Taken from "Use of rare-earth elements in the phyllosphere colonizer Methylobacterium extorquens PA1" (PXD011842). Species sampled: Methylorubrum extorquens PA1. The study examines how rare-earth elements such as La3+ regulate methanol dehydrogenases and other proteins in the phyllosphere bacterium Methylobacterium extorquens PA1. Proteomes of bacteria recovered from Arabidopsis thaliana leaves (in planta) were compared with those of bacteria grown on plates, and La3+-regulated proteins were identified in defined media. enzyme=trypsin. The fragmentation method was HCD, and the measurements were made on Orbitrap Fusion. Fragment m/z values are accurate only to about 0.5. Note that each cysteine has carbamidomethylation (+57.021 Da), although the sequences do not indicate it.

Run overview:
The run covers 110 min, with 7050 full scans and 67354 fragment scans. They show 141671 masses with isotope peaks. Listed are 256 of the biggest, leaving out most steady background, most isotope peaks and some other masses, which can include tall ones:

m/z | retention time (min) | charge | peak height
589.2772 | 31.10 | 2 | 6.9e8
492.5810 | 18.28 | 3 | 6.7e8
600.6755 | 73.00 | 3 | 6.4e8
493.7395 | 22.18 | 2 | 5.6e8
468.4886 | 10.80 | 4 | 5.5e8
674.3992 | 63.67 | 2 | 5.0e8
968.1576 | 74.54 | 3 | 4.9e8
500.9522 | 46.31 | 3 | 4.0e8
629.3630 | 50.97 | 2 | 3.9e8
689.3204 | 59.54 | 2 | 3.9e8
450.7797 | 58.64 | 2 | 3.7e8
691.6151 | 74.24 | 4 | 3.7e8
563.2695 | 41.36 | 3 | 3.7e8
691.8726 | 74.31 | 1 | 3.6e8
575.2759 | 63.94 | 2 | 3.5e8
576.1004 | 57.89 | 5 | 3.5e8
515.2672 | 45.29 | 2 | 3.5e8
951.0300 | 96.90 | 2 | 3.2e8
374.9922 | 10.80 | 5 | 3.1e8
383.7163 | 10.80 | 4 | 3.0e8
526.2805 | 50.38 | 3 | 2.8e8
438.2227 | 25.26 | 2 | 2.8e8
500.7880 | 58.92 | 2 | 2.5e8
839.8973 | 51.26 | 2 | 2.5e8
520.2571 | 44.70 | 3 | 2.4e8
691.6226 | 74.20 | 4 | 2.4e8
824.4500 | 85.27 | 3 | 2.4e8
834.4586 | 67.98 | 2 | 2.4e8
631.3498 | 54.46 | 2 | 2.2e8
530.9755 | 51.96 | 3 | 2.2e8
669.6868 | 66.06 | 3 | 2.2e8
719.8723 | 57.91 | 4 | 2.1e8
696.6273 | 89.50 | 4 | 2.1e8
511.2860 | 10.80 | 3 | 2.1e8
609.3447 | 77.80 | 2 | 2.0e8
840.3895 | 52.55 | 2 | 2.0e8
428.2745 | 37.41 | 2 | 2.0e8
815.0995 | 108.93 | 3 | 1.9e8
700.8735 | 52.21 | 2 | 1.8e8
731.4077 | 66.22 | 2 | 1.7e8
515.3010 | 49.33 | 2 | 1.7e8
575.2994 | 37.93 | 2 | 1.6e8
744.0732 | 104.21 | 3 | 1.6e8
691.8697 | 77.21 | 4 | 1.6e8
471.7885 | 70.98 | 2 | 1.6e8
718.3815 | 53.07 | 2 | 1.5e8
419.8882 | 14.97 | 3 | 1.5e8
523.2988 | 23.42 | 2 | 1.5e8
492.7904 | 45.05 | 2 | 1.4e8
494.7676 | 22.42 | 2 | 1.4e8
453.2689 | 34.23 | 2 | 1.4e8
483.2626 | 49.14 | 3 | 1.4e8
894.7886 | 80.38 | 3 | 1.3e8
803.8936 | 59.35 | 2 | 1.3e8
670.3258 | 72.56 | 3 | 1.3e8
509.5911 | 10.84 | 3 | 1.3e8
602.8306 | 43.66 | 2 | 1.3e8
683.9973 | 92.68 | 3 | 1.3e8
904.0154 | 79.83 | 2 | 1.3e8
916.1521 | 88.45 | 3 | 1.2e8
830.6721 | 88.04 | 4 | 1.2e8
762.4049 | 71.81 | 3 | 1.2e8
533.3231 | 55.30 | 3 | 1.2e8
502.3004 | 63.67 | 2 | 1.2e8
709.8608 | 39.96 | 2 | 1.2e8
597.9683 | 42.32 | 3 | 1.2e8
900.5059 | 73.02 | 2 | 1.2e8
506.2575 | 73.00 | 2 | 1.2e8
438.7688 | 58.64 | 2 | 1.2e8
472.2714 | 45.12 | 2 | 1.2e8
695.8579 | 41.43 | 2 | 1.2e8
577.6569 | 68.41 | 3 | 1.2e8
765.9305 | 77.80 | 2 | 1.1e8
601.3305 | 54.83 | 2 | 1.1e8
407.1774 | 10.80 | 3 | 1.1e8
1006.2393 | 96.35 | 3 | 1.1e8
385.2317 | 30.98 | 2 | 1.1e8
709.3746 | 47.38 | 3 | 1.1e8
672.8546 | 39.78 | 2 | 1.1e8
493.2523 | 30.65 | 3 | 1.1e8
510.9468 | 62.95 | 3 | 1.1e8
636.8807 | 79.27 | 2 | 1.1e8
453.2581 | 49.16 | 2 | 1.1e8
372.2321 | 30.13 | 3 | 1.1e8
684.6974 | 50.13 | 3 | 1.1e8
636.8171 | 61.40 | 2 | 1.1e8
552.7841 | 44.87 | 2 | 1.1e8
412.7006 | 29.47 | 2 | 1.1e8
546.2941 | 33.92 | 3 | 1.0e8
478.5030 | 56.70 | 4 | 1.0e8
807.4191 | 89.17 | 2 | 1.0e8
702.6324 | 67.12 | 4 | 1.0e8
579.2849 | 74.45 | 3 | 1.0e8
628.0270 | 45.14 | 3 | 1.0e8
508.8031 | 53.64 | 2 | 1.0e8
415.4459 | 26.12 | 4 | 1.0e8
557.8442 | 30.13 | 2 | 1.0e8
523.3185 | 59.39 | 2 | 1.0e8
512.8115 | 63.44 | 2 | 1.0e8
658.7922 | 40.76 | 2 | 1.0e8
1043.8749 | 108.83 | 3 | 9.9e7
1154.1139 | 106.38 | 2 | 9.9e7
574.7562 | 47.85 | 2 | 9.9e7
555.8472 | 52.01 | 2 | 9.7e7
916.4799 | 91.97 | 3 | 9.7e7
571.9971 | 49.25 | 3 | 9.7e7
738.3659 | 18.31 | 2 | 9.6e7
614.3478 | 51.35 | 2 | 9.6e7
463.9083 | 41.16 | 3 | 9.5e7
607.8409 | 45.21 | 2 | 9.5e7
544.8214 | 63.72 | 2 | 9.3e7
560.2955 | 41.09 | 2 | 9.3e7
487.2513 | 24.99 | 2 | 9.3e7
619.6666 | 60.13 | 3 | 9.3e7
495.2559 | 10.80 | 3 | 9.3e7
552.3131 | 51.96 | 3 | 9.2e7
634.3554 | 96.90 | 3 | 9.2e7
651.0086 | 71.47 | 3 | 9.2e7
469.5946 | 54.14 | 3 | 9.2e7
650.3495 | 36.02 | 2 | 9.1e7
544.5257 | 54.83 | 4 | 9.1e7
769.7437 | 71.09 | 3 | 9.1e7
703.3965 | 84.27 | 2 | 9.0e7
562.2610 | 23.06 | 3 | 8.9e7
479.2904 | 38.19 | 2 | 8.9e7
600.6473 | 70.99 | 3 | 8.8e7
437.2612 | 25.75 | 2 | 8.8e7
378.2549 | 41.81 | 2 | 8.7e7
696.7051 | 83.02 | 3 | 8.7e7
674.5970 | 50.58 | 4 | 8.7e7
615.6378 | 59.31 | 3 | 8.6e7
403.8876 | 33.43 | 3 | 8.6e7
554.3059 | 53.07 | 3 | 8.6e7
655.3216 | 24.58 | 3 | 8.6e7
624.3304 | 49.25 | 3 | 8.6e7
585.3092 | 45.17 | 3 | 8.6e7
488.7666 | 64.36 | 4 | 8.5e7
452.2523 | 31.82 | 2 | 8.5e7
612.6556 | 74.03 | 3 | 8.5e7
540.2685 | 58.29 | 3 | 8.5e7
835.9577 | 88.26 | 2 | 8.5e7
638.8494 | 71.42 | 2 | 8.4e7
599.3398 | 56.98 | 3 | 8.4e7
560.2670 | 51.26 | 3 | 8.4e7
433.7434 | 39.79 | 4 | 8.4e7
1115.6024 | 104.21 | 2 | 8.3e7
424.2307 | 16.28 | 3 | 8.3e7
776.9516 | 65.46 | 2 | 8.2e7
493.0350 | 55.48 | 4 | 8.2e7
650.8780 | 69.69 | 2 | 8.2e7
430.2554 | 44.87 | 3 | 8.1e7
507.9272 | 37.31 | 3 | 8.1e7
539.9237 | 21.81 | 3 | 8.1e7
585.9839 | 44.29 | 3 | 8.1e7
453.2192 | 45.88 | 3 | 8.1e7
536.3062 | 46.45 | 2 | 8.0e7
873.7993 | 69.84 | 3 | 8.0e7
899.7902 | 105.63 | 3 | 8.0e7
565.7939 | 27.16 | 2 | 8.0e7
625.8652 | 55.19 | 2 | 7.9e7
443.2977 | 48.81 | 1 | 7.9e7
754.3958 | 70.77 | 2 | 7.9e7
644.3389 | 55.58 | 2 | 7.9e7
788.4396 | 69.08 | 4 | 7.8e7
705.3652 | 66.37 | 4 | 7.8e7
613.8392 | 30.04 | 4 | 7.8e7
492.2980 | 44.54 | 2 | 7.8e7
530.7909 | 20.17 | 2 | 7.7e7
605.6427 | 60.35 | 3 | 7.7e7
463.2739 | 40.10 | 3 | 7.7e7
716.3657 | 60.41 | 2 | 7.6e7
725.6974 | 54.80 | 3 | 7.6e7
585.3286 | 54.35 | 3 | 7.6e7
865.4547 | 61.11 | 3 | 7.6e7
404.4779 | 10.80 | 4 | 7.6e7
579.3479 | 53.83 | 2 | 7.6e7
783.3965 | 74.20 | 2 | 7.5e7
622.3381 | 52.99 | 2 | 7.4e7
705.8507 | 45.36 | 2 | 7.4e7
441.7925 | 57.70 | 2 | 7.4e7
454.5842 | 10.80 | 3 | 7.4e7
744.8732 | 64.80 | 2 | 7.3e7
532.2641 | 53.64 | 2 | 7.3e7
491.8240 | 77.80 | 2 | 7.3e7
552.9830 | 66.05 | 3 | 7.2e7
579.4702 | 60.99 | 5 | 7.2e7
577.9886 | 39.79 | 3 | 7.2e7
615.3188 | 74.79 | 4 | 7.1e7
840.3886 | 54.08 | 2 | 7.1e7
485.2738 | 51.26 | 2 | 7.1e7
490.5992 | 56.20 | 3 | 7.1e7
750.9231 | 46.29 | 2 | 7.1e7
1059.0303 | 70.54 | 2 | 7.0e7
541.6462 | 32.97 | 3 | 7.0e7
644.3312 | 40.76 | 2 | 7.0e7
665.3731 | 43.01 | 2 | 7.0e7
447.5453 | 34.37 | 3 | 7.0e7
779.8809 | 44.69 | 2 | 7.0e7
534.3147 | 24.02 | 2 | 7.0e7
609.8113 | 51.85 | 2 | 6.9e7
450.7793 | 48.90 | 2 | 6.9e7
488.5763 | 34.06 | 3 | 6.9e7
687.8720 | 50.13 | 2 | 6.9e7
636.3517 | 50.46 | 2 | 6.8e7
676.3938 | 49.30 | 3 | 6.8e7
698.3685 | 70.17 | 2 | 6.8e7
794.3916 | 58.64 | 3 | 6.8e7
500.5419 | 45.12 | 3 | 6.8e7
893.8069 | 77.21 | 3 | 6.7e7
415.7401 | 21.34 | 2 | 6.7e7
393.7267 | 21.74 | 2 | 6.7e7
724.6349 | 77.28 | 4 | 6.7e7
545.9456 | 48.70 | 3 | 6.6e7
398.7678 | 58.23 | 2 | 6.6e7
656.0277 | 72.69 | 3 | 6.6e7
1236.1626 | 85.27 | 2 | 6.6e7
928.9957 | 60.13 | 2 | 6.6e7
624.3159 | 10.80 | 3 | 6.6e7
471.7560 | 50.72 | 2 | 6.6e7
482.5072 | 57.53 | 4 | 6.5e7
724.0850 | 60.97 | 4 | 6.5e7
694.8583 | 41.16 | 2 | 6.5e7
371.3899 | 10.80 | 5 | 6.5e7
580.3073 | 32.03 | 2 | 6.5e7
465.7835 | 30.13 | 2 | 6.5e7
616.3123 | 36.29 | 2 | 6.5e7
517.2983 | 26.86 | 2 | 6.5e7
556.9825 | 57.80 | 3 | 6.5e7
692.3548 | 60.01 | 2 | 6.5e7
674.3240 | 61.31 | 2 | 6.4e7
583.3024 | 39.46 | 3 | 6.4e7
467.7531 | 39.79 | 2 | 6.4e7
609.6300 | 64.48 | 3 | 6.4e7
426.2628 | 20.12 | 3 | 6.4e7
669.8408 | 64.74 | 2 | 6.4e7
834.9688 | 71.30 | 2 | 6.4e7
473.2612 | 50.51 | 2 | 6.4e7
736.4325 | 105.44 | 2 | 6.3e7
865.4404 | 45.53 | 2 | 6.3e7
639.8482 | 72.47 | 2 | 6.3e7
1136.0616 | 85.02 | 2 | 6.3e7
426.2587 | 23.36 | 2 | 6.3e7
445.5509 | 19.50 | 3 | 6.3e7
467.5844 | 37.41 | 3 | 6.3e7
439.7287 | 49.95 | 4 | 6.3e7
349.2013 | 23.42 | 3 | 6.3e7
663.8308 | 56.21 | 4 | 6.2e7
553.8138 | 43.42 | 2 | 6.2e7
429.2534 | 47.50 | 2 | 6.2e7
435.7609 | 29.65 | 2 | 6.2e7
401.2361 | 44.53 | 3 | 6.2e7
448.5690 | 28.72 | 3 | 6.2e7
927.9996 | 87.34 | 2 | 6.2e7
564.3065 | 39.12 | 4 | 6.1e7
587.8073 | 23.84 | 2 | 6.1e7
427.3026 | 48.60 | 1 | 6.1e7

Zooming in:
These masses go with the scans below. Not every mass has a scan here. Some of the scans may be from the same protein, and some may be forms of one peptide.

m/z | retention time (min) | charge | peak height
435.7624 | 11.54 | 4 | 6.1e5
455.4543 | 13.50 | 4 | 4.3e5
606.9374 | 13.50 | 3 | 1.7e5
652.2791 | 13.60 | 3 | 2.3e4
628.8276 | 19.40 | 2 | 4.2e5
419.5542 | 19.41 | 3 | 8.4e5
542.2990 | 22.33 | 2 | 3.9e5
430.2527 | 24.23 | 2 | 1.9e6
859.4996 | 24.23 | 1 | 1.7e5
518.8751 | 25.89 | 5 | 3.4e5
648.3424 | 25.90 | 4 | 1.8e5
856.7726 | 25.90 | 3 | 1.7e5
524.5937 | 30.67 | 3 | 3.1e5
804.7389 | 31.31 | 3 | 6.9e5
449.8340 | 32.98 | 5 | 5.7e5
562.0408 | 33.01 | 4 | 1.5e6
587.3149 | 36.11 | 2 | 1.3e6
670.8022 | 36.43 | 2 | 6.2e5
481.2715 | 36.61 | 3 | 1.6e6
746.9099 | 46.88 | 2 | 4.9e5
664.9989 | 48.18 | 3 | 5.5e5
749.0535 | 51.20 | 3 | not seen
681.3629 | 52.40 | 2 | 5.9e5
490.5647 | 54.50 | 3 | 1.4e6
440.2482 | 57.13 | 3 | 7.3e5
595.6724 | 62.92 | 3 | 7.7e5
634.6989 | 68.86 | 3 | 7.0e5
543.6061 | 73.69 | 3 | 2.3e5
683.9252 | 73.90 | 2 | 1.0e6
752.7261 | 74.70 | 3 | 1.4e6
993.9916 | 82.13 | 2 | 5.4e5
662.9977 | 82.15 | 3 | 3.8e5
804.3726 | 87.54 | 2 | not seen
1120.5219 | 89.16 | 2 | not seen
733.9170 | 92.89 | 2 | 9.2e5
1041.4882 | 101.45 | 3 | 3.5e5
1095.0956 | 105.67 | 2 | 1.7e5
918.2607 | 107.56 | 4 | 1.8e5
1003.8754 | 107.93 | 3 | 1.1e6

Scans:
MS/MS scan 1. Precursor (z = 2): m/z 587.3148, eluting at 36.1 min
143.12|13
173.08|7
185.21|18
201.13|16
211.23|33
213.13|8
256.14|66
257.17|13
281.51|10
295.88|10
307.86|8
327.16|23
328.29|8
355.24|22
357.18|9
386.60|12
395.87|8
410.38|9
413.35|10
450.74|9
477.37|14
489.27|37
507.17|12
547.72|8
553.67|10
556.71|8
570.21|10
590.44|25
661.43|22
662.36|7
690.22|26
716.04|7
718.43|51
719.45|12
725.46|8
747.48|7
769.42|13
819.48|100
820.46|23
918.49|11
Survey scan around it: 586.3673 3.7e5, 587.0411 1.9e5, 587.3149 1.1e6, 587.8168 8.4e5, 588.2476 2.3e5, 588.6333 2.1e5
Fragment assignments: 819.48 y9 | 256.14 b3 | 718.43 y8 | 489.27 y5 | 327.16 y3-H2O or a4 | 820.46 y9 M+1 | 661.43 y7 | 355.24 b4 | 143.12 b2 | 719.45 y8 M+1 | 918.49 y10 | 570.21 b7 | 410.38 y9++ | 450.74 y10-H2O++ | 662.36 y7 M+1
Candidates:
- AALVTGGDSGIGR (firm, 99%)

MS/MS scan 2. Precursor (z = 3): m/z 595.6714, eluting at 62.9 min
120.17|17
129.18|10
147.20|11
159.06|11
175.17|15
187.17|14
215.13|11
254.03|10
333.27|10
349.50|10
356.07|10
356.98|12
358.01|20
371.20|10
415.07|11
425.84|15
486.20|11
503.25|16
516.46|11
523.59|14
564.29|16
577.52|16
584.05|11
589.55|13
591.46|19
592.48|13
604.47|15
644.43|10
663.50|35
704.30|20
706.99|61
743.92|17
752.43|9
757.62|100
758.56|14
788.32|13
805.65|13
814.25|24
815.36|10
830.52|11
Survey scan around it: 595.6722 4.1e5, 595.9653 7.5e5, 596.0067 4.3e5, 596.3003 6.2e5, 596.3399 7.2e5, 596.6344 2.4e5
Fragment assignments: 757.62 y15++ | 706.99 y14++ | 663.50 y13++ | 814.25 y16++ | 591.46 b13++ | 503.25 y4 | 604.47 y5 | 147.20 y1 | 129.18 y1-H2O | 333.27 y2
Candidates:
- GTLTSGGRPLAAVTGIWK (good, 90%)

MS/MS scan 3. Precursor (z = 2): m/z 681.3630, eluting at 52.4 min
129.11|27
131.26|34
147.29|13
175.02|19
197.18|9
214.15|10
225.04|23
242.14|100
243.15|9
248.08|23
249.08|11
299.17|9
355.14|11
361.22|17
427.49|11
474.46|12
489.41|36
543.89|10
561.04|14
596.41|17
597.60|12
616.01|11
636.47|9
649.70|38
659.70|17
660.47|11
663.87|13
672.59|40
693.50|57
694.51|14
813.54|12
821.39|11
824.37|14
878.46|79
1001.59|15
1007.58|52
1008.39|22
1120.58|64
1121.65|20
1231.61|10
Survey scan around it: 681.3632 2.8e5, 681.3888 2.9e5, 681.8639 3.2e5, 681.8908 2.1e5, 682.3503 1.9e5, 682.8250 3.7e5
Fragment assignments: 242.14 b2 | 878.46 y8 | 1120.58 y10 | 693.50 y6 | 1007.58 y9 | 672.59 p-H2O++ | 489.41 y4 | 225.04 b2-NH3 | 1008.39 y9 M+1 | 1121.65 y10 M+1 | 175.02 y1 | 694.51 y6 M+1 | 561.04 y10++ | 355.14 b3 | 616.01 y11-H2O++ | 821.39 y7 | 214.15 a2 | 1231.61 y11-NH3 | 636.47 y5
Candidates:
- LQLEGQGFSVQR (firm, 99%)

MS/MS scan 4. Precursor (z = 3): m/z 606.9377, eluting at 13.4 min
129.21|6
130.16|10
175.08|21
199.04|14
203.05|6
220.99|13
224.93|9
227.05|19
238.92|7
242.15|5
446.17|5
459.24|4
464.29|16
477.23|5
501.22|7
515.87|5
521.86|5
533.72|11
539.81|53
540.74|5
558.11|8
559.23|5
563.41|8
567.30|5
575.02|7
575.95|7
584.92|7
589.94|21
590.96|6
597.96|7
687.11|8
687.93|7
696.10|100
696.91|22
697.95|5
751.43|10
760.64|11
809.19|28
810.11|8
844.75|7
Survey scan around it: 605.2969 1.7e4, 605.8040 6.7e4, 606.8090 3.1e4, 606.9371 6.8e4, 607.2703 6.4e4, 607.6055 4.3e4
Fragment assignments: 696.10 y13++ | 539.81 y15+++ | 809.19 y15++ | 175.08 a2 | 589.94 y11++ | 464.29 y13+++ | 760.64 y14++ | 751.43 y14-H2O++ | 130.16 y1-NH3 | 563.41 y16+++ | 203.05 b2 | 459.24 y5-NH3
Candidates:
- MAPEPDHGEESYKGSGK (firm, 99%)

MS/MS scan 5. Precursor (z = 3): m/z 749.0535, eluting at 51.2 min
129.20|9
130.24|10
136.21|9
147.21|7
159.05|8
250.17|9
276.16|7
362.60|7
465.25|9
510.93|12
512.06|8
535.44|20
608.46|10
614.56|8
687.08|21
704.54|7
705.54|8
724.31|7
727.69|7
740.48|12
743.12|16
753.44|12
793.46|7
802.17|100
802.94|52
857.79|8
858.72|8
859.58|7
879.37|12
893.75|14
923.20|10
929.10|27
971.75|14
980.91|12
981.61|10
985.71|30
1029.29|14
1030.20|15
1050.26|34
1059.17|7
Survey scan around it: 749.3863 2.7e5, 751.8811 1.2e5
Fragment assignments: 1050.26 b20++ | 985.71 b19++ | 929.10 b18++ | 687.08 y19+++ | 743.12 p-H2O+++ | 1030.20 y19++ | 893.75 b17++ or y17-H2O++ | 608.46 y12++ | 129.20 y1-H2O | 857.79 b16++ | 159.05 a2 | 276.16 y2 | 147.21 y1
Candidates:
- ADRVQTTEEAAERSGLAALEK (good, 90%)

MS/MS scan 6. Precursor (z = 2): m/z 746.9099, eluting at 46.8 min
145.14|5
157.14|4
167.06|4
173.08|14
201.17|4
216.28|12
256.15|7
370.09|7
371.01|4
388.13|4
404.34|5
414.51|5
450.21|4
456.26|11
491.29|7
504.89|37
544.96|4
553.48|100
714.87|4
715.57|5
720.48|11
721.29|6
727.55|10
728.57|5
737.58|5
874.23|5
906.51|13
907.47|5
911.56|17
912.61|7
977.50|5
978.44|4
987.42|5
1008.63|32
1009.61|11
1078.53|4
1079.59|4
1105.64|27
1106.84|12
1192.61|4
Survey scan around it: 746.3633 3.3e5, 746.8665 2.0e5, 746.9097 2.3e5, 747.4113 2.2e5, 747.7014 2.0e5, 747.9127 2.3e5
Fragment assignments: 553.48 y11++ | 504.89 y10++ | 1008.63 y10 | 1105.64 y11 | 911.56 y9 | 173.08 b2 | 1009.61 y10 M+1 | 456.26 y9++ | 727.55 y7 | 256.15 b3-H2O | 912.61 y9 M+1 | 370.09 b4-H2O | 145.14 a2 | 728.57 y7 M+1 | 157.14 y1-H2O | 388.13 b4
Candidates:
- TATNPPPSPIATGLR (good, 90%)

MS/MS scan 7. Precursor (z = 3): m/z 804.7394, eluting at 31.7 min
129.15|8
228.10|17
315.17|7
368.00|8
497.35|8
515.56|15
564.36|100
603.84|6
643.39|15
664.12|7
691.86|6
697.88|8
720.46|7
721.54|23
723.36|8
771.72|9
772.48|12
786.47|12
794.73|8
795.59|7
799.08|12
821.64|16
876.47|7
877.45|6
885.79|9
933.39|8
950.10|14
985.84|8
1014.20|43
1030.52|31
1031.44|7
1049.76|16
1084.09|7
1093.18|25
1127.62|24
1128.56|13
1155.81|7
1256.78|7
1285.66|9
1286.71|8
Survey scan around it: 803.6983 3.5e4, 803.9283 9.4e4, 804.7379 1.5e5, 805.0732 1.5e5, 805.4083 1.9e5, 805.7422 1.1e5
Fragment assignments: 564.36 y12++ | 1014.20 y21++ | 1030.52 y11 | 1093.18 y23++ | 1127.62 y12 | 721.54 y15++ | 228.10 b2 | 1049.76 y22++ | 821.64 y17++ | 643.39 b7 or b13++ | 950.10 y19++ | 1128.56 y12 M+1 | 799.08 p-H2O+++ | 1285.66 b13 | 771.72 y16++ | 885.79 y18++ | 723.36 y23-H2O+++ or y23-NH3+++ | 985.84 y20++ | 129.15 y1-H2O | 1286.71 b13 M+1 | 933.39 y10 | 497.35 b6-NH3 | 1084.09 y23-H2O++ | 720.46 y7 | 1031.44 y11 M+1 | 1256.78 y13 | 315.17 b3 | 876.47 y9 | 691.86 b14++
Candidates:
- LNSAGAEQVTGKEPPGGVTSSNSPK (firm, 99%)

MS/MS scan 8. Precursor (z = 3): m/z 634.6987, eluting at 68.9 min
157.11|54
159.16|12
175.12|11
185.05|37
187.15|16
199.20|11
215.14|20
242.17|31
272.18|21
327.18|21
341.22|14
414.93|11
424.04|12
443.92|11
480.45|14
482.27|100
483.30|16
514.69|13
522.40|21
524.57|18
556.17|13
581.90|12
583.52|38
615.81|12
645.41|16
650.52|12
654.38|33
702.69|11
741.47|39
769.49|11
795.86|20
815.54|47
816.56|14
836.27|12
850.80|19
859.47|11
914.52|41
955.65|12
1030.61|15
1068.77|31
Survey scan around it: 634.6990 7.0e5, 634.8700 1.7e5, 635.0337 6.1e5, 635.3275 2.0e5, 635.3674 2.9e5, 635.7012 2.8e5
Fragment assignments: 482.27 y4 | 157.11 a2 or y1-H2O | 741.47 y7 | 583.52 y5 | 185.05 b2 | 654.38 y6 | 1068.77 y10 | 272.18 y2 | 795.86 y15++ | 483.30 y4 M+1 | 1030.61 b10-H2O | 955.65 y9 | 615.81 b12-H2O++ | 702.69 y13++ | 859.47 y16++ | 175.12 y1
Candidates:
- ALQADVHVLTLSATPIPR (firm, 99%)

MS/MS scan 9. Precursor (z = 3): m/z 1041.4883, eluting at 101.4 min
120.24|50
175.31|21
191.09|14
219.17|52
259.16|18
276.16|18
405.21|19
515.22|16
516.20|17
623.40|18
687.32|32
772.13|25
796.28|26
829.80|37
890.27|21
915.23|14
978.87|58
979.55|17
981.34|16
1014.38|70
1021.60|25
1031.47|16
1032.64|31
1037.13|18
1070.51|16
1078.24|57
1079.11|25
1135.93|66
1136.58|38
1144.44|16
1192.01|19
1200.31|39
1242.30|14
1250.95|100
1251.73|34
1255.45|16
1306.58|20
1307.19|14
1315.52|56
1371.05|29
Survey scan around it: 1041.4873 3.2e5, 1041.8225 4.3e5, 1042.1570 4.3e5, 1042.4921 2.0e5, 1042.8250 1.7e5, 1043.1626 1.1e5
Fragment assignments: 1250.95 y23++ | 1014.38 y19++ | 1135.93 y21++ | 978.87 y18++ | 1078.24 y20++ | 1315.52 y24++ | 219.17 b2 | 120.24 F immonium | 1200.31 y22++ | 829.80 y15++ | 687.32 y12++ | 772.13 y14++ | 175.31 y1 | 1306.58 y24-NH3++ or y24-H2O++ | 623.40 b5 | 515.22 y14+++ or y9++ | 1144.44 y10 | 191.09 a2
Candidates:
- FAFQETEDQANAIDAVLDDLNAGRPMDR (firm, 99%)

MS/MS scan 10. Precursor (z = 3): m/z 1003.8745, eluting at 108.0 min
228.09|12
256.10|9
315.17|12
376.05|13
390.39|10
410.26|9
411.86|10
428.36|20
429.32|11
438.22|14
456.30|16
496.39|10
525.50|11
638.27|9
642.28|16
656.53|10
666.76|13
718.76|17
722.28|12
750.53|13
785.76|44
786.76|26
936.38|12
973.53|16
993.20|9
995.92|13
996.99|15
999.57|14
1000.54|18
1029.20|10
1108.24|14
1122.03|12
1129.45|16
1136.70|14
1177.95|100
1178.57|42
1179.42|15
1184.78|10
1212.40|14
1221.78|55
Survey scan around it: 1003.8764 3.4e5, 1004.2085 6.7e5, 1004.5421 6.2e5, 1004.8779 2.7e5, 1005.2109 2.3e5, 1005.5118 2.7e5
Fragment assignments: 1177.95 y21++ | 785.76 y21+++ | 456.30 b5 | 1129.45 y20++ | 438.22 b5-H2O | 995.92 y17++ | 228.09 b3 | 1184.78 y10 | 638.27 b7-H2O
Candidates:
- GGILDLSPPGLPNPIRLDFFGDTLESIR (good, 90%)

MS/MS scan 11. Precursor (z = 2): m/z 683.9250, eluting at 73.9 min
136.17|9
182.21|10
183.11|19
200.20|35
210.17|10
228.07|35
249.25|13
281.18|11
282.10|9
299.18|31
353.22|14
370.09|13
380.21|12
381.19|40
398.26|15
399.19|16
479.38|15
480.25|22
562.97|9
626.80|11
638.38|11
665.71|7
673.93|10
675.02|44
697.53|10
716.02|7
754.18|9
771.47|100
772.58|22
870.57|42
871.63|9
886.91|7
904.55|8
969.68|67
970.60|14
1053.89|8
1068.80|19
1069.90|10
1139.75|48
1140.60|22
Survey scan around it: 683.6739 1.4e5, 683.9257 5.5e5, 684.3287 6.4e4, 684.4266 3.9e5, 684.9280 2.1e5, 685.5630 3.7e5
Fragment assignments: 771.47 y7 | 969.68 y9 | 1139.75 y11 | 675.02 p-H2O++ | 870.57 y8 | 381.19 b4-NH3 | 228.07 b2 | 200.20 a2 | 299.18 b3 | 1140.60 y11 M+1 | 772.58 y7 M+1 | 480.25 b5-NH3 | 1068.80 y10 | 398.26 b4 | 479.38 b5-H2O | 970.60 y9 M+1 | 380.21 b4-H2O | 281.18 b3-H2O | 1069.90 y10 M+1 | 210.17 b2-H2O | 871.63 y8 M+1
Candidates:
- QVAVVVPTTLLAR (firm, 99%)

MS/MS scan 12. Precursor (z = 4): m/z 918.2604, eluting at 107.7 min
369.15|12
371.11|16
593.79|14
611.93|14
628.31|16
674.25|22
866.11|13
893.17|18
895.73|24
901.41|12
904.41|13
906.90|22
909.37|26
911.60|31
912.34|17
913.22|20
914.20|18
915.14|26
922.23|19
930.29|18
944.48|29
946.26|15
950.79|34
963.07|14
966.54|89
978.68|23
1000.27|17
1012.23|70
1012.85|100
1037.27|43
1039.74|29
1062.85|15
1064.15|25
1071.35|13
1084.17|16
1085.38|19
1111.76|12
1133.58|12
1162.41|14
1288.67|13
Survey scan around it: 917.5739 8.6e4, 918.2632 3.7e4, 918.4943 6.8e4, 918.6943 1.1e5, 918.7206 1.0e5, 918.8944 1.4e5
Fragment assignments: none made
Candidates: not identified

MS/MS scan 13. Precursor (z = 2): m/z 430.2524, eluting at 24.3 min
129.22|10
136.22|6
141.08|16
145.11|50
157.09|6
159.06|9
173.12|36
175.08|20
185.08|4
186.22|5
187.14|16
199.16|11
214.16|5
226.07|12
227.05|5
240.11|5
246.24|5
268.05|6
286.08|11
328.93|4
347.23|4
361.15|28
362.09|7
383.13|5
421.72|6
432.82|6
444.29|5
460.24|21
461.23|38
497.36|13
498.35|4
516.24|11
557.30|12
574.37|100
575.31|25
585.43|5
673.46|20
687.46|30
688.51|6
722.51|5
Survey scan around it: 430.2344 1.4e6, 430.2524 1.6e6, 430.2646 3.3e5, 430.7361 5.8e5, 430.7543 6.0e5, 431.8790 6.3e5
Fragment assignments: 574.37 y5 | 145.11 a2 | 461.23 y4 | 173.12 b2 | 687.46 y6 | 575.31 y5 M+1 | 175.08 y1 | 557.30 y5-NH3 | 286.08 b3 | 157.09 y1-H2O | 688.51 y6 M+1 | 246.24 y2 | 444.29 y4-NH3 | 347.23 y3
Candidates:
- TAILNTAR (firm, 99%)

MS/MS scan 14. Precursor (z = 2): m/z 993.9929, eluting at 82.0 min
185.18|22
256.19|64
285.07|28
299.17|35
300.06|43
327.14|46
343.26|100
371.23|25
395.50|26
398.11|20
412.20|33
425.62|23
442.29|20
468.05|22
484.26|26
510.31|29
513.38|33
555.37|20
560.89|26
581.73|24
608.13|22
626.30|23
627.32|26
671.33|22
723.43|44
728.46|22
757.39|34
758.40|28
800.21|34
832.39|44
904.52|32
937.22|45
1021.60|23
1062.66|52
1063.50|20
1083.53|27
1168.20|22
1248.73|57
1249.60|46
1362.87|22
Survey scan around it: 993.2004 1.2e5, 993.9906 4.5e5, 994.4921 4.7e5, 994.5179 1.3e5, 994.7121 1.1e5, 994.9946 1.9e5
Fragment assignments: 343.26 y3 | 256.19 b3 | 1248.73 y12 | 1062.66 y10 | 327.14 b4 | 1249.60 y12 M+1 | 299.17 a4 | 757.39 y7 | 904.52 y8 | 1083.53 b12 | 626.30 b7 | 185.18 b2 | 1063.50 y10 M+1 | 555.37 b6
Candidates:
- LAAALDAIADGTFSPDDPAR (firm, 99%)

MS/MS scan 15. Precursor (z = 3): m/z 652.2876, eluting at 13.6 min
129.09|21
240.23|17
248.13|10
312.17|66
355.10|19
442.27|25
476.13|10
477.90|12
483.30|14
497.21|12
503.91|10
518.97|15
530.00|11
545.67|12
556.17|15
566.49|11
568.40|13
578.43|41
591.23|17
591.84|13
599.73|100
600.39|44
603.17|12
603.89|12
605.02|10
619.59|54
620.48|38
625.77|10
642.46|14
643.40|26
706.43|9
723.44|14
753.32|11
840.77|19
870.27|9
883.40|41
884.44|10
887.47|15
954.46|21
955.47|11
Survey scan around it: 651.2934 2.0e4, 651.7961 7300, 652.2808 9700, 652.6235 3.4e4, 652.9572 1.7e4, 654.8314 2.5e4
Fragment assignments: 883.40 y7 | 643.40 b6 | 129.09 y1-H2O | 954.46 y8 | 240.23 b2-H2O | 723.44 y6 | 568.40 b5-H2O | 497.21 b4-H2O | 477.90 y8++ | 753.32 b7-H2O | 955.47 y8 M+1 | 248.13 y2 | 884.44 y7 M+1 | 706.43 y6-NH3
Candidates:
- EQEKAGQETACQDTMTK (good, 90%)

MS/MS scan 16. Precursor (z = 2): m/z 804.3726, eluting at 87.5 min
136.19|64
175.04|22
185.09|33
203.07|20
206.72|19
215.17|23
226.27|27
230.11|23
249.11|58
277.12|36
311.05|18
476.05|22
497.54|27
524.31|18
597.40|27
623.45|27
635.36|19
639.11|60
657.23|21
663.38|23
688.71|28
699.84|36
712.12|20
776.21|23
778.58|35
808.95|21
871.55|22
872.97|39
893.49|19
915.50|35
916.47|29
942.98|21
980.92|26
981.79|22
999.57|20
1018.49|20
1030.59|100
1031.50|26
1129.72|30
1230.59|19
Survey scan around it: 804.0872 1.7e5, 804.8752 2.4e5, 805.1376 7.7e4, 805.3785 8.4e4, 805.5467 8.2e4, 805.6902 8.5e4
Fragment assignments: 1030.59 y7 | 639.11 y4 | 249.11 a2 | 277.12 b2 | 915.50 y6 | 1129.72 y8 | 1031.50 y7 M+1 | 175.04 y1 | 1230.59 y9 | 524.31 y3
Candidates:
- YLTTVDFEDYWR (firm, 99%)

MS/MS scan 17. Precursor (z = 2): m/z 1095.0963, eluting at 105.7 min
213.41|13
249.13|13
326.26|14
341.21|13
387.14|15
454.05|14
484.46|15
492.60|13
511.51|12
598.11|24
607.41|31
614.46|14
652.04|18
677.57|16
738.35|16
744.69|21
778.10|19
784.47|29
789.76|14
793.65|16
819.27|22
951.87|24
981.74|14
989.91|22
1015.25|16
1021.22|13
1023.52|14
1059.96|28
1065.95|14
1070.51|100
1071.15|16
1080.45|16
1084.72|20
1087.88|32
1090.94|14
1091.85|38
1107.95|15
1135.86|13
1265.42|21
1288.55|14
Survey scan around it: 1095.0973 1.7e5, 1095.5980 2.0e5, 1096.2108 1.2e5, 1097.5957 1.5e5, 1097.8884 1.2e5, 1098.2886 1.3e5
Fragment assignments: 607.41 y5 | 454.05 b5-H2O | 981.74 y9
Candidates:
- ALEASPVLNEALGAFVPSYLK (tentative, 60%)

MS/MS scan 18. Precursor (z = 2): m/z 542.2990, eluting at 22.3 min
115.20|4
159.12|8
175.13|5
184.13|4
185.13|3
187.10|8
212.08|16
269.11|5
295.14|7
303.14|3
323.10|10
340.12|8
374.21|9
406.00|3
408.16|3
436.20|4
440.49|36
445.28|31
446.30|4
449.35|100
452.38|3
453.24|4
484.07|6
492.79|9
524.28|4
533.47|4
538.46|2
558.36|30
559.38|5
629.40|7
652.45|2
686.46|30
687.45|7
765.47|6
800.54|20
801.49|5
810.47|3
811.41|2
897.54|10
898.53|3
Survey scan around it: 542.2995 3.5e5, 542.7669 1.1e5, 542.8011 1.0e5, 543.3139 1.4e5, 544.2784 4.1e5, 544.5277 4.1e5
Fragment assignments: 449.35 y9++ | 445.28 y4 | 558.36 y5 | 686.46 y7 | 800.54 y8 | 897.54 y9 | 374.21 y3 | 492.79 y10++ | 159.12 a2 | 187.10 b2 | 629.40 y6 | 687.45 y7 M+1 | 559.38 y5 M+1 | 175.13 y1 | 801.49 y8 M+1 | 533.47 p-H2O++ | 446.30 y4 M+1 | 898.53 y9 M+1 | 303.14 y2
Candidates:
- VSPNGAIAAQR (firm, 99%)

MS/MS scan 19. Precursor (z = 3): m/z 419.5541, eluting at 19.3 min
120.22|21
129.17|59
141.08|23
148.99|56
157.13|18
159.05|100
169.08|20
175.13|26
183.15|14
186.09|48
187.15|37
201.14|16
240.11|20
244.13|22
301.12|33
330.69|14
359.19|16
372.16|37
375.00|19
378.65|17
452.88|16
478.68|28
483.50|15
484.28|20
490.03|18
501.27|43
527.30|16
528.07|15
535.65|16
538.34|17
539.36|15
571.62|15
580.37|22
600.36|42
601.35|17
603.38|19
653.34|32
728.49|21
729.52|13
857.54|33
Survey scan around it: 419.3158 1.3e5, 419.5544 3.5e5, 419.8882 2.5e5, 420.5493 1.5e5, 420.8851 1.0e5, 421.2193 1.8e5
Fragment assignments: 159.05 a2 | 129.17 y1-H2O | 501.27 y5 | 600.36 y6 | 372.16 y4 | 301.12 y3 or b3 | 857.54 y8 | 478.68 y9++ or b9++ | 244.13 y2 | 728.49 y7 | 484.28 y5-NH3 | 169.08 b2-H2O | 601.35 y6 M+1 | 378.65 b7++ | 535.65 y10++ | 571.62 y11++
Candidates:
- DANVEKVEAGPK (firm, 99%)

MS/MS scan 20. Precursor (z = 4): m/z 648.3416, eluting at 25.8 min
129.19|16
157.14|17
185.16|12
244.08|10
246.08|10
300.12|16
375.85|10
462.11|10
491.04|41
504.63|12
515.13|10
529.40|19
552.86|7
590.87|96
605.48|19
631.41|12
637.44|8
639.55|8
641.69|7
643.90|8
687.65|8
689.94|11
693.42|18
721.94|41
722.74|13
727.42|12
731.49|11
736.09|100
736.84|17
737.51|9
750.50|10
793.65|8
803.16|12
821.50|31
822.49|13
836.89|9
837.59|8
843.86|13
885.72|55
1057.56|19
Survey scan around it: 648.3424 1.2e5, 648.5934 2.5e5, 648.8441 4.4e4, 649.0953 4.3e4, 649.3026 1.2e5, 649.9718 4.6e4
Fragment assignments: 736.09 y14++ | 590.87 y17+++ | 885.72 y17++ | 721.94 y22+++ | 491.04 y14+++ | 821.50 b9 | 529.40 y10++ or y15+++ | 1057.56 y10 | 693.42 b7 | 157.14 a2 or y1-H2O | 300.12 b3 | 822.49 b9 M+1 | 185.16 b2 | 803.16 y24+++ | 731.49 y7 | 750.50 b8 | 375.85 b8++ | 246.08 y2 | 836.89 y16++ | 793.65 y15++ | 687.65 y13++
Candidates:
- ALDKPPAGAPSDPSTKPTKAGVEEAR (firm, 99%)

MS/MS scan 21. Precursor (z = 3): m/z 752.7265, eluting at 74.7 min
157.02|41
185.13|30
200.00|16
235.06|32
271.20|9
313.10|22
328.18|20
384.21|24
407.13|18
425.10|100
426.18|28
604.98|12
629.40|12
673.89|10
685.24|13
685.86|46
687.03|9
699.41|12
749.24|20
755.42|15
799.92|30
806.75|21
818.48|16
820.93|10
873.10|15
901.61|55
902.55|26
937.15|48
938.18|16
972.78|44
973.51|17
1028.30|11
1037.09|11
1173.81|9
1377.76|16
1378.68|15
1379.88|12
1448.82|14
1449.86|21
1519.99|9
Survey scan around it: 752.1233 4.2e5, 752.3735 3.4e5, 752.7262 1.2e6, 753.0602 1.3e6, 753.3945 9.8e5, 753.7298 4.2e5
Fragment assignments: none made
Candidates: unidentified

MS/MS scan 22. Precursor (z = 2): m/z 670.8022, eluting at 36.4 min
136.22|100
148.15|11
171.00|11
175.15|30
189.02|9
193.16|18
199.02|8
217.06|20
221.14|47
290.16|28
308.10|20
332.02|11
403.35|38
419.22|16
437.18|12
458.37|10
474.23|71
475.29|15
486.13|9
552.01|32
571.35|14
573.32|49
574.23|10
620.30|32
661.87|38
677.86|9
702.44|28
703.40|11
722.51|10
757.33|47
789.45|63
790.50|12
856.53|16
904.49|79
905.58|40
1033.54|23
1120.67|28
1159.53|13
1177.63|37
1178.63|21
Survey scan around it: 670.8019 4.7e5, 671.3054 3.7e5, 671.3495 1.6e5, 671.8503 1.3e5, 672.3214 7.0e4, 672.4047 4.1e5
Fragment assignments: 904.49 y8 | 474.23 y4 | 789.45 y7 | 573.32 y5 | 221.14 b2 | 905.58 y8 M+1 | 403.35 y3 | 661.87 p-H2O++ | 1177.63 y11 | 175.15 y1 | 702.44 y6 | 1120.67 y10 | 290.16 y2 or b3-H2O | 1033.54 y9 | 1178.63 y11 M+1 | 308.10 b3 | 193.16 a2 | 419.22 b4-H2O | 475.29 y4 M+1 | 1159.53 y11-H2O | 437.18 b4 | 790.50 y7 M+1 | 703.40 y6 M+1 | 574.23 y5 M+1
Candidates:
- YGSEDSEVALDR (firm, 99%)

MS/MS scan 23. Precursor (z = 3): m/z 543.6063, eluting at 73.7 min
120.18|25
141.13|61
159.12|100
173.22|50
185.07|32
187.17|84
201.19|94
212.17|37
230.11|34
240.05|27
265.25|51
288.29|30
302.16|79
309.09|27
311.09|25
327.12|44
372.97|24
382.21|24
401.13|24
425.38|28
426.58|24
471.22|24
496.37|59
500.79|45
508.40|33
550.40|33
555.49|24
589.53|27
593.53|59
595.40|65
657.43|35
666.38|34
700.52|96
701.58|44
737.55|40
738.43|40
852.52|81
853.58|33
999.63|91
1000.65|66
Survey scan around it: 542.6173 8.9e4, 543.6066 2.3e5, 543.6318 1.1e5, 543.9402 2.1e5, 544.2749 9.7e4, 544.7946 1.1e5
Fragment assignments: 159.12 a2 | 999.63 y9 | 187.17 b2 | 852.52 y8 | 302.16 b3 | 1000.65 y9 M+1 | 595.40 y5 | 496.37 y4 | 593.53 y11++ | 737.55 y7 | 666.38 y6 | 853.58 y8 M+1 | 288.29 y2 | 425.38 y3 | 120.18 F immonium
Candidates:
- ADDAASVFDAAVAHIR (firm, 99%)

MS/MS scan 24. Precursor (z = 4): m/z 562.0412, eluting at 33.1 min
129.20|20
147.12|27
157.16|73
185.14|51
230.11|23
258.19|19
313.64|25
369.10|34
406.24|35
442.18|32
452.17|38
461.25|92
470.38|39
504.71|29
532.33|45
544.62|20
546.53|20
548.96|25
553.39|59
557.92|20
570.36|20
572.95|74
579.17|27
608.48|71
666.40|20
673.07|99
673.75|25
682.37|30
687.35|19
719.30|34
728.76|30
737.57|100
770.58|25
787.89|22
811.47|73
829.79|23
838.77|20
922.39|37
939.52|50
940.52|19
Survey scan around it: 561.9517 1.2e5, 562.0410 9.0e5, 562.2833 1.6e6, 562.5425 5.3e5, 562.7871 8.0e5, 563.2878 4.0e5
Same neutral mass as scan 5, at another charge, but 18 min earlier. The peaks in common include that scan's y1, y12++ and y19+++.
Fragment assignments: 737.57 y14++ | 673.07 y13++ | 572.95 y11++ | 608.48 y12++ | 406.24 y12+++ | 442.18 b4 | 147.12 y1 | 770.58 y8-H2O | 787.89 y15++ | 838.77 y16++ | 570.36 b5 | 129.20 y1-H2O | 557.92 p-H2O++++ | 258.19 y2-H2O | 687.35 y19+++
Candidates:
- ADRVQTTEEAAERSGLAALEK (good, 90%)

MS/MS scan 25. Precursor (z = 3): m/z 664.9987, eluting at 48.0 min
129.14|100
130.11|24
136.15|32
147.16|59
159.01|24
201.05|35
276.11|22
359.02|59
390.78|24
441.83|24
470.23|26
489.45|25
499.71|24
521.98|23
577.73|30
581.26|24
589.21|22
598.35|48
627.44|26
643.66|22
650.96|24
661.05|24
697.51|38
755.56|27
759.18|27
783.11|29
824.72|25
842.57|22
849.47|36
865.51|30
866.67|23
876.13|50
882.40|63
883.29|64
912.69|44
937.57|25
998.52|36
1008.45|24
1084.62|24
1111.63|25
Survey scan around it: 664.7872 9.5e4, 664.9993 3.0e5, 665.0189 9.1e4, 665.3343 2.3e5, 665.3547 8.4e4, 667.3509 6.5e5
Fragment assignments: none made
Candidates: unidentified

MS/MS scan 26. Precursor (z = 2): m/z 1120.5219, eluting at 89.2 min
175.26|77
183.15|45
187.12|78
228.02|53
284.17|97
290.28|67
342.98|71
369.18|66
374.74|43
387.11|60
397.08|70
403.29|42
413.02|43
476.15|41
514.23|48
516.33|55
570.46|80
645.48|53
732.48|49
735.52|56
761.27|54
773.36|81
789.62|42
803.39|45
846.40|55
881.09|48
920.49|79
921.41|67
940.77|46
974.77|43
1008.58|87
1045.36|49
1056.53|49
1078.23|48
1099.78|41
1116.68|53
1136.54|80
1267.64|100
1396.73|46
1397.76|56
Fragment assignments: 1267.64 y11 | 284.17 b3-H2O | 773.36 b7 or y7 | 1136.54 y10 | 920.49 y8 | 175.26 y1 | 290.28 y2 | 516.33 y4 | 645.48 y5 | 1396.73 y12 | 183.15 b2-H2O | 403.29 y3
Candidates:
- LSTLENDAEMESFGAELIDR (firm, 99%)

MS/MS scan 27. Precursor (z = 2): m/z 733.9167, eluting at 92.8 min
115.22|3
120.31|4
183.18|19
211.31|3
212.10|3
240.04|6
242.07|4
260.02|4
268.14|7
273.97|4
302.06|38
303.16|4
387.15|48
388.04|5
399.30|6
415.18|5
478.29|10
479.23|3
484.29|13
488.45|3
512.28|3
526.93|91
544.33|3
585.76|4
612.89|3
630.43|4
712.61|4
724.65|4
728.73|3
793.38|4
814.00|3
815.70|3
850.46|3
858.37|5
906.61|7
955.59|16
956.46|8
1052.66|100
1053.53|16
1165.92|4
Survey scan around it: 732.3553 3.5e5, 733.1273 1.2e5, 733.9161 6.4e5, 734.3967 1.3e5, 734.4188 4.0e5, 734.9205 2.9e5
Fragment assignments: 1052.66 y9 | 526.93 y9++ | 387.15 a4 | 302.06 b3 | 1053.53 y9 M+1 | 955.59 y8 | 484.29 a5 or y4-NH3 | 478.29 y8++ | 956.46 y8 M+1 | 415.18 b4 | 858.37 y7 | 630.43 y5 | 273.97 a3 | 260.02 y2 | 242.07 y2-H2O | 512.28 b5
Candidates:
- FGPLPPEVEQLLK (firm, 99%)

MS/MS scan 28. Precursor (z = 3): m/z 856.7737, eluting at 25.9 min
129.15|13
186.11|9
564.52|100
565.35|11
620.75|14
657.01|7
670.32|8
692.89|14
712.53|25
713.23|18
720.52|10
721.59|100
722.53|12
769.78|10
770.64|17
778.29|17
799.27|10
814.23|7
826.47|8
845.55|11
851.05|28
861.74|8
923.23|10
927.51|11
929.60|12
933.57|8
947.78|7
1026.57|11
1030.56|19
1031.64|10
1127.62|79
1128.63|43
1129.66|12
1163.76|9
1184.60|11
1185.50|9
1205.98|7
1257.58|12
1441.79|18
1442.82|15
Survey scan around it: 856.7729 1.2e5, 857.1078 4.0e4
Against scan 7, this peptide measures about 156.10 Da heavier. Shared peaks include scan 7's y7, y10 and y11.
Fragment assignments: 721.59 y15++ or b14++ | 564.52 b11++ or y12++ | 1127.62 y12 or b11 | 851.05 p-H2O+++ | 712.53 b14-H2O++ or y15-H2O++ | 1030.56 y11 | 1441.79 y15 or b14 | 692.89 y14++ | 129.15 a1 or y1-H2O | 1026.57 b10 | 1184.60 b12 | 927.51 b9 | 769.78 b15++ or b24-H2O+++ | 720.52 y7 | 1031.64 y11 M+1 | 1185.50 b12 M+1 | 670.32 b7 | 933.57 y10 | 657.01 b13++
Candidates:
- RLNSAGAEQVTGKEPPGGVTSSNSPK (good, 90%)

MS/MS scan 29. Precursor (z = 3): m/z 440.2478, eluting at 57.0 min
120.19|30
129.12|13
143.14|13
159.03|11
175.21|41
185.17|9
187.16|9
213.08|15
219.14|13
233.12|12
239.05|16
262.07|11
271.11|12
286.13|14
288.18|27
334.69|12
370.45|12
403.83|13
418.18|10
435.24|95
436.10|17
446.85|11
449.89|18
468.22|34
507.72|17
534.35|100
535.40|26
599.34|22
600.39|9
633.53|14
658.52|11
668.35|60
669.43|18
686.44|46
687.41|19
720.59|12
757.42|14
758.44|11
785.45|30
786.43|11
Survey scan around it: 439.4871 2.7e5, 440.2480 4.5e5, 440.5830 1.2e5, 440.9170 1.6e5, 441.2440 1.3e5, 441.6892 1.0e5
Fragment assignments: 534.35 y4 | 435.24 y3 | 668.35 b6-H2O | 686.44 b6 | 175.21 y1 | 468.22 b4 | 120.19 F immonium | 785.45 b7 | 288.18 y2 | 535.40 y4 M+1 | 599.34 b5 | 687.41 b6 M+1 | 669.43 b6-H2O M+1 | 436.10 y3 M+1 | 633.53 y5 | 720.59 y6 | 786.43 b7 M+1 | 600.39 b5 M+1
Candidates:
- VRPDMSVVFIR (firm, 99%)

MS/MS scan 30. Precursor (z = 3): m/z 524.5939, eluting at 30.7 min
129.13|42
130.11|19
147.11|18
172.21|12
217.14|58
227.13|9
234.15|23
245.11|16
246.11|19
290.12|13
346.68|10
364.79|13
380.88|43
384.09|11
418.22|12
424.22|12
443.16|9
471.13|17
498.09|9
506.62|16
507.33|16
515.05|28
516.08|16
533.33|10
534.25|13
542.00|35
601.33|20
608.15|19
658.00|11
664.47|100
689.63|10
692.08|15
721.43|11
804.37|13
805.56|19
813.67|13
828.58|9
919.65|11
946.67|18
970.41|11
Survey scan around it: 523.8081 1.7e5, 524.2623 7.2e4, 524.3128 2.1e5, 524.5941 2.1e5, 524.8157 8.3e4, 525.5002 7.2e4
Fragment assignments: none made
Candidates: unassigned

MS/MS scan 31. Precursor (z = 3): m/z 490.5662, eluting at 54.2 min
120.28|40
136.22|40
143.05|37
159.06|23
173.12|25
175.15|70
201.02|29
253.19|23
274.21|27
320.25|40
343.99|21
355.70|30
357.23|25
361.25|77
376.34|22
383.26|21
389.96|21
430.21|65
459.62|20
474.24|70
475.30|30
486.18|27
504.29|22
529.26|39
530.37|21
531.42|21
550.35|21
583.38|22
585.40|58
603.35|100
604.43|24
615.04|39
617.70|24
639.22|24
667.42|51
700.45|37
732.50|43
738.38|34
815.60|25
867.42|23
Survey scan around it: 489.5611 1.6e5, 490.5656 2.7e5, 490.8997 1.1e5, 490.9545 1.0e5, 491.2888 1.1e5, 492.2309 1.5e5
Fragment assignments: 603.35 y4 | 361.25 y2 | 175.15 y1 | 474.24 y3 | 667.42 b5 | 732.50 y5 | 136.22 Y immonium | 738.38 b6 | 475.30 y3 M+1 | 486.18 b4-H2O | 357.23 b3-H2O | 604.43 y4 M+1 | 867.42 b7 | 159.06 W immonium | 504.29 b4
Candidates:
- SMREYAEEIWR (firm, 99%)

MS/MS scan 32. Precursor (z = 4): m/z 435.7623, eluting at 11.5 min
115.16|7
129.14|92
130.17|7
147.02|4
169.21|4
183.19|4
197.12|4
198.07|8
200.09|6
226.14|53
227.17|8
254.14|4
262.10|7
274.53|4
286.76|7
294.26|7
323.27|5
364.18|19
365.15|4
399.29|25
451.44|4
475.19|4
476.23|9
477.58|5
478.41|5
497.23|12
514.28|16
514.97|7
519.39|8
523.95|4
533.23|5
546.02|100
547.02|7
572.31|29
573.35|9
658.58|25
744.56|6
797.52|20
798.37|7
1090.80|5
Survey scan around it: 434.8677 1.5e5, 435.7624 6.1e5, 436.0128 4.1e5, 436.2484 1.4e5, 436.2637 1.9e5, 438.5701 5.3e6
Fragment assignments: 546.02 y10++ | 572.31 y5 | 399.29 y7++ | 658.58 y12++ | 797.52 y7 | 364.18 y10+++ | 514.28 y14+++ | 497.23 y9++ | 573.35 y5 M+1 | 286.76 y5++ | 798.37 y7 M+1 | 200.09 b2 | 1090.80 y10 | 475.19 y4 | 183.19 b2-NH3
Candidates:
- AKPQPKPPVPKPQTAR (firm, 99%)

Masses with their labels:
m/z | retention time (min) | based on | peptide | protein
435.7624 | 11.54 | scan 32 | AKPQPKPPVPKPQTAR | mfd
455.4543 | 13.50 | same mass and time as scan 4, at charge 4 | MAPEPDHGEESYKGSGK | SDR family oxidoreductase (A0AAX3WCW7)
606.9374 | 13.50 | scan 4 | MAPEPDHGEESYKGSGK | SDR family oxidoreductase (A0AAX3WCW7)
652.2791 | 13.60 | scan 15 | EQEKAGQETACQDTMTK | Cell envelope biogenesis protein TolA (A0A1P8QVN2)
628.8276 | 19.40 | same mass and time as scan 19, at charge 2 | DANVEKVEAGPK | mfd
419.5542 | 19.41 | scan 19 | DANVEKVEAGPK | mfd
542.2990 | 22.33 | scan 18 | VSPNGAIAAQR | mfd
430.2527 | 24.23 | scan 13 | TAILNTAR | glgP
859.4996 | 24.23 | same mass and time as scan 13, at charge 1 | TAILNTAR | glgP
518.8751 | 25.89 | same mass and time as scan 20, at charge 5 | ALDKPPAGAPSDPSTKPTKAGVEEAR | Cell envelope biogenesis protein TolA (A0A1P8QVN2)
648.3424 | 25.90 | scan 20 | ALDKPPAGAPSDPSTKPTKAGVEEAR | Cell envelope biogenesis protein TolA (A0A1P8QVN2)
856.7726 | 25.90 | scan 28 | RLNSAGAEQVTGKEPPGGVTSSNSPK | Cell envelope biogenesis protein TolA (A0A1P8QVN2)
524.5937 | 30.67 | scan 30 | unlabelled | -
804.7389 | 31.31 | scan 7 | LNSAGAEQVTGKEPPGGVTSSNSPK | Cell envelope biogenesis protein TolA (A0A1P8QVN2)
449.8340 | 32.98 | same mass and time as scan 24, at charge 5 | ADRVQTTEEAAERSGLAALEK | DUF1508 domain-containing protein (A0A1S1P5Y1)
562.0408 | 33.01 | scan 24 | ADRVQTTEEAAERSGLAALEK | DUF1508 domain-containing protein (A0A1S1P5Y1)
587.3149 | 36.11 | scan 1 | AALVTGGDSGIGR | SDR family oxidoreductase (A0AAX3WCW7)
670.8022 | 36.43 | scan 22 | YGSEDSEVALDR | mfd
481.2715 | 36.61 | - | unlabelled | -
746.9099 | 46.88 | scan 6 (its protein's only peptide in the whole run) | TATNPPPSPIATGLR | DUF983 domain-containing protein (A0A1S1P4T4) (rests on one peptide)
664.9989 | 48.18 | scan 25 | unlabelled | -
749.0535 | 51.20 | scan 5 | ADRVQTTEEAAERSGLAALEK | DUF1508 domain-containing protein (A0A1S1P5Y1)
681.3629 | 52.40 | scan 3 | LQLEGQGFSVQR | histidine kinase (A0A1P8QT96)
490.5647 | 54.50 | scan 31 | SMREYAEEIWR | glgP
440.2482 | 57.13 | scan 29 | VRPDMSVVFIR | mfd
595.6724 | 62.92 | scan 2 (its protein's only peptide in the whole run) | GTLTSGGRPLAAVTGIWK | Thioesterase (A0A1S1NV99) (rests on one peptide)
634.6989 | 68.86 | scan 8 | ALQADVHVLTLSATPIPR | mfd
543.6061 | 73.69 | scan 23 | ADDAASVFDAAVAHIR | mfd
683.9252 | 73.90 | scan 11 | QVAVVVPTTLLAR | mfd
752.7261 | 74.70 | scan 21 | unlabelled | -
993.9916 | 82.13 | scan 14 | LAAALDAIADGTFSPDDPAR | glgP
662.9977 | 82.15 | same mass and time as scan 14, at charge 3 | LAAALDAIADGTFSPDDPAR | glgP
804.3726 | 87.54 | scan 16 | YLTTVDFEDYWR | glgP
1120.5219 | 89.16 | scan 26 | LSTLENDAEMESFGAELIDR | mfd
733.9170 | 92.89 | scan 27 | FGPLPPEVEQLLK | mfd
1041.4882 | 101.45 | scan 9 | FAFQETEDQANAIDAVLDDLNAGRPMDR | mfd
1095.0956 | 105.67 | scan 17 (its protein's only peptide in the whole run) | ALEASPVLNEALGAFVPSYLK (uncertain) | Glutamine synthetase, type III (B7KVY8), if the peptide is right (rests on one peptide)
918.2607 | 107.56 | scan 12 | unlabelled | -
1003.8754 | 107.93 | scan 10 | GGILDLSPPGLPNPIRLDFFGDTLESIR | mfd

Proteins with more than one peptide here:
- Scans 1 and 4: 2 peptides of SDR family oxidoreductase (KEC54_23560, A0AAX3WCW7, Methylorubrum extorquens). These scans cover residues 27-43 and 48-60 of its 290 residues.
- Scans 7, 15, 20 and 28: 4 peptides of Cell envelope biogenesis protein TolA (KEC54_10485, A0A1P8QVN2, Methylorubrum extorquens). These scans cover residues 35-86 and 94-110 of its 119 residues.
- Scans 8, 9, 10, 11, 18, 19, 22, 23, 26, 27, 29 and 32: 12 peptides of Transcription-repair-coupling factor (mfd, A0AAX3WE50, Methylorubrum extorquens). These scans cover residues 2-17, 110-120, 200-227, 408-423, 578-589, 642-669, 696-708, 789-806, 1073-1105, 1115-1126 and 1156-1166 of its 1196 residues.
- Scans 13, 14, 16 and 31: 4 peptides of Alpha-1,4 glucan phosphorylase (glgP, A0A2N9AT72, Methylorubrum extorquens). These scans cover residues 752-771, 785-796, 814-821 and 830-840 of its 844 residues.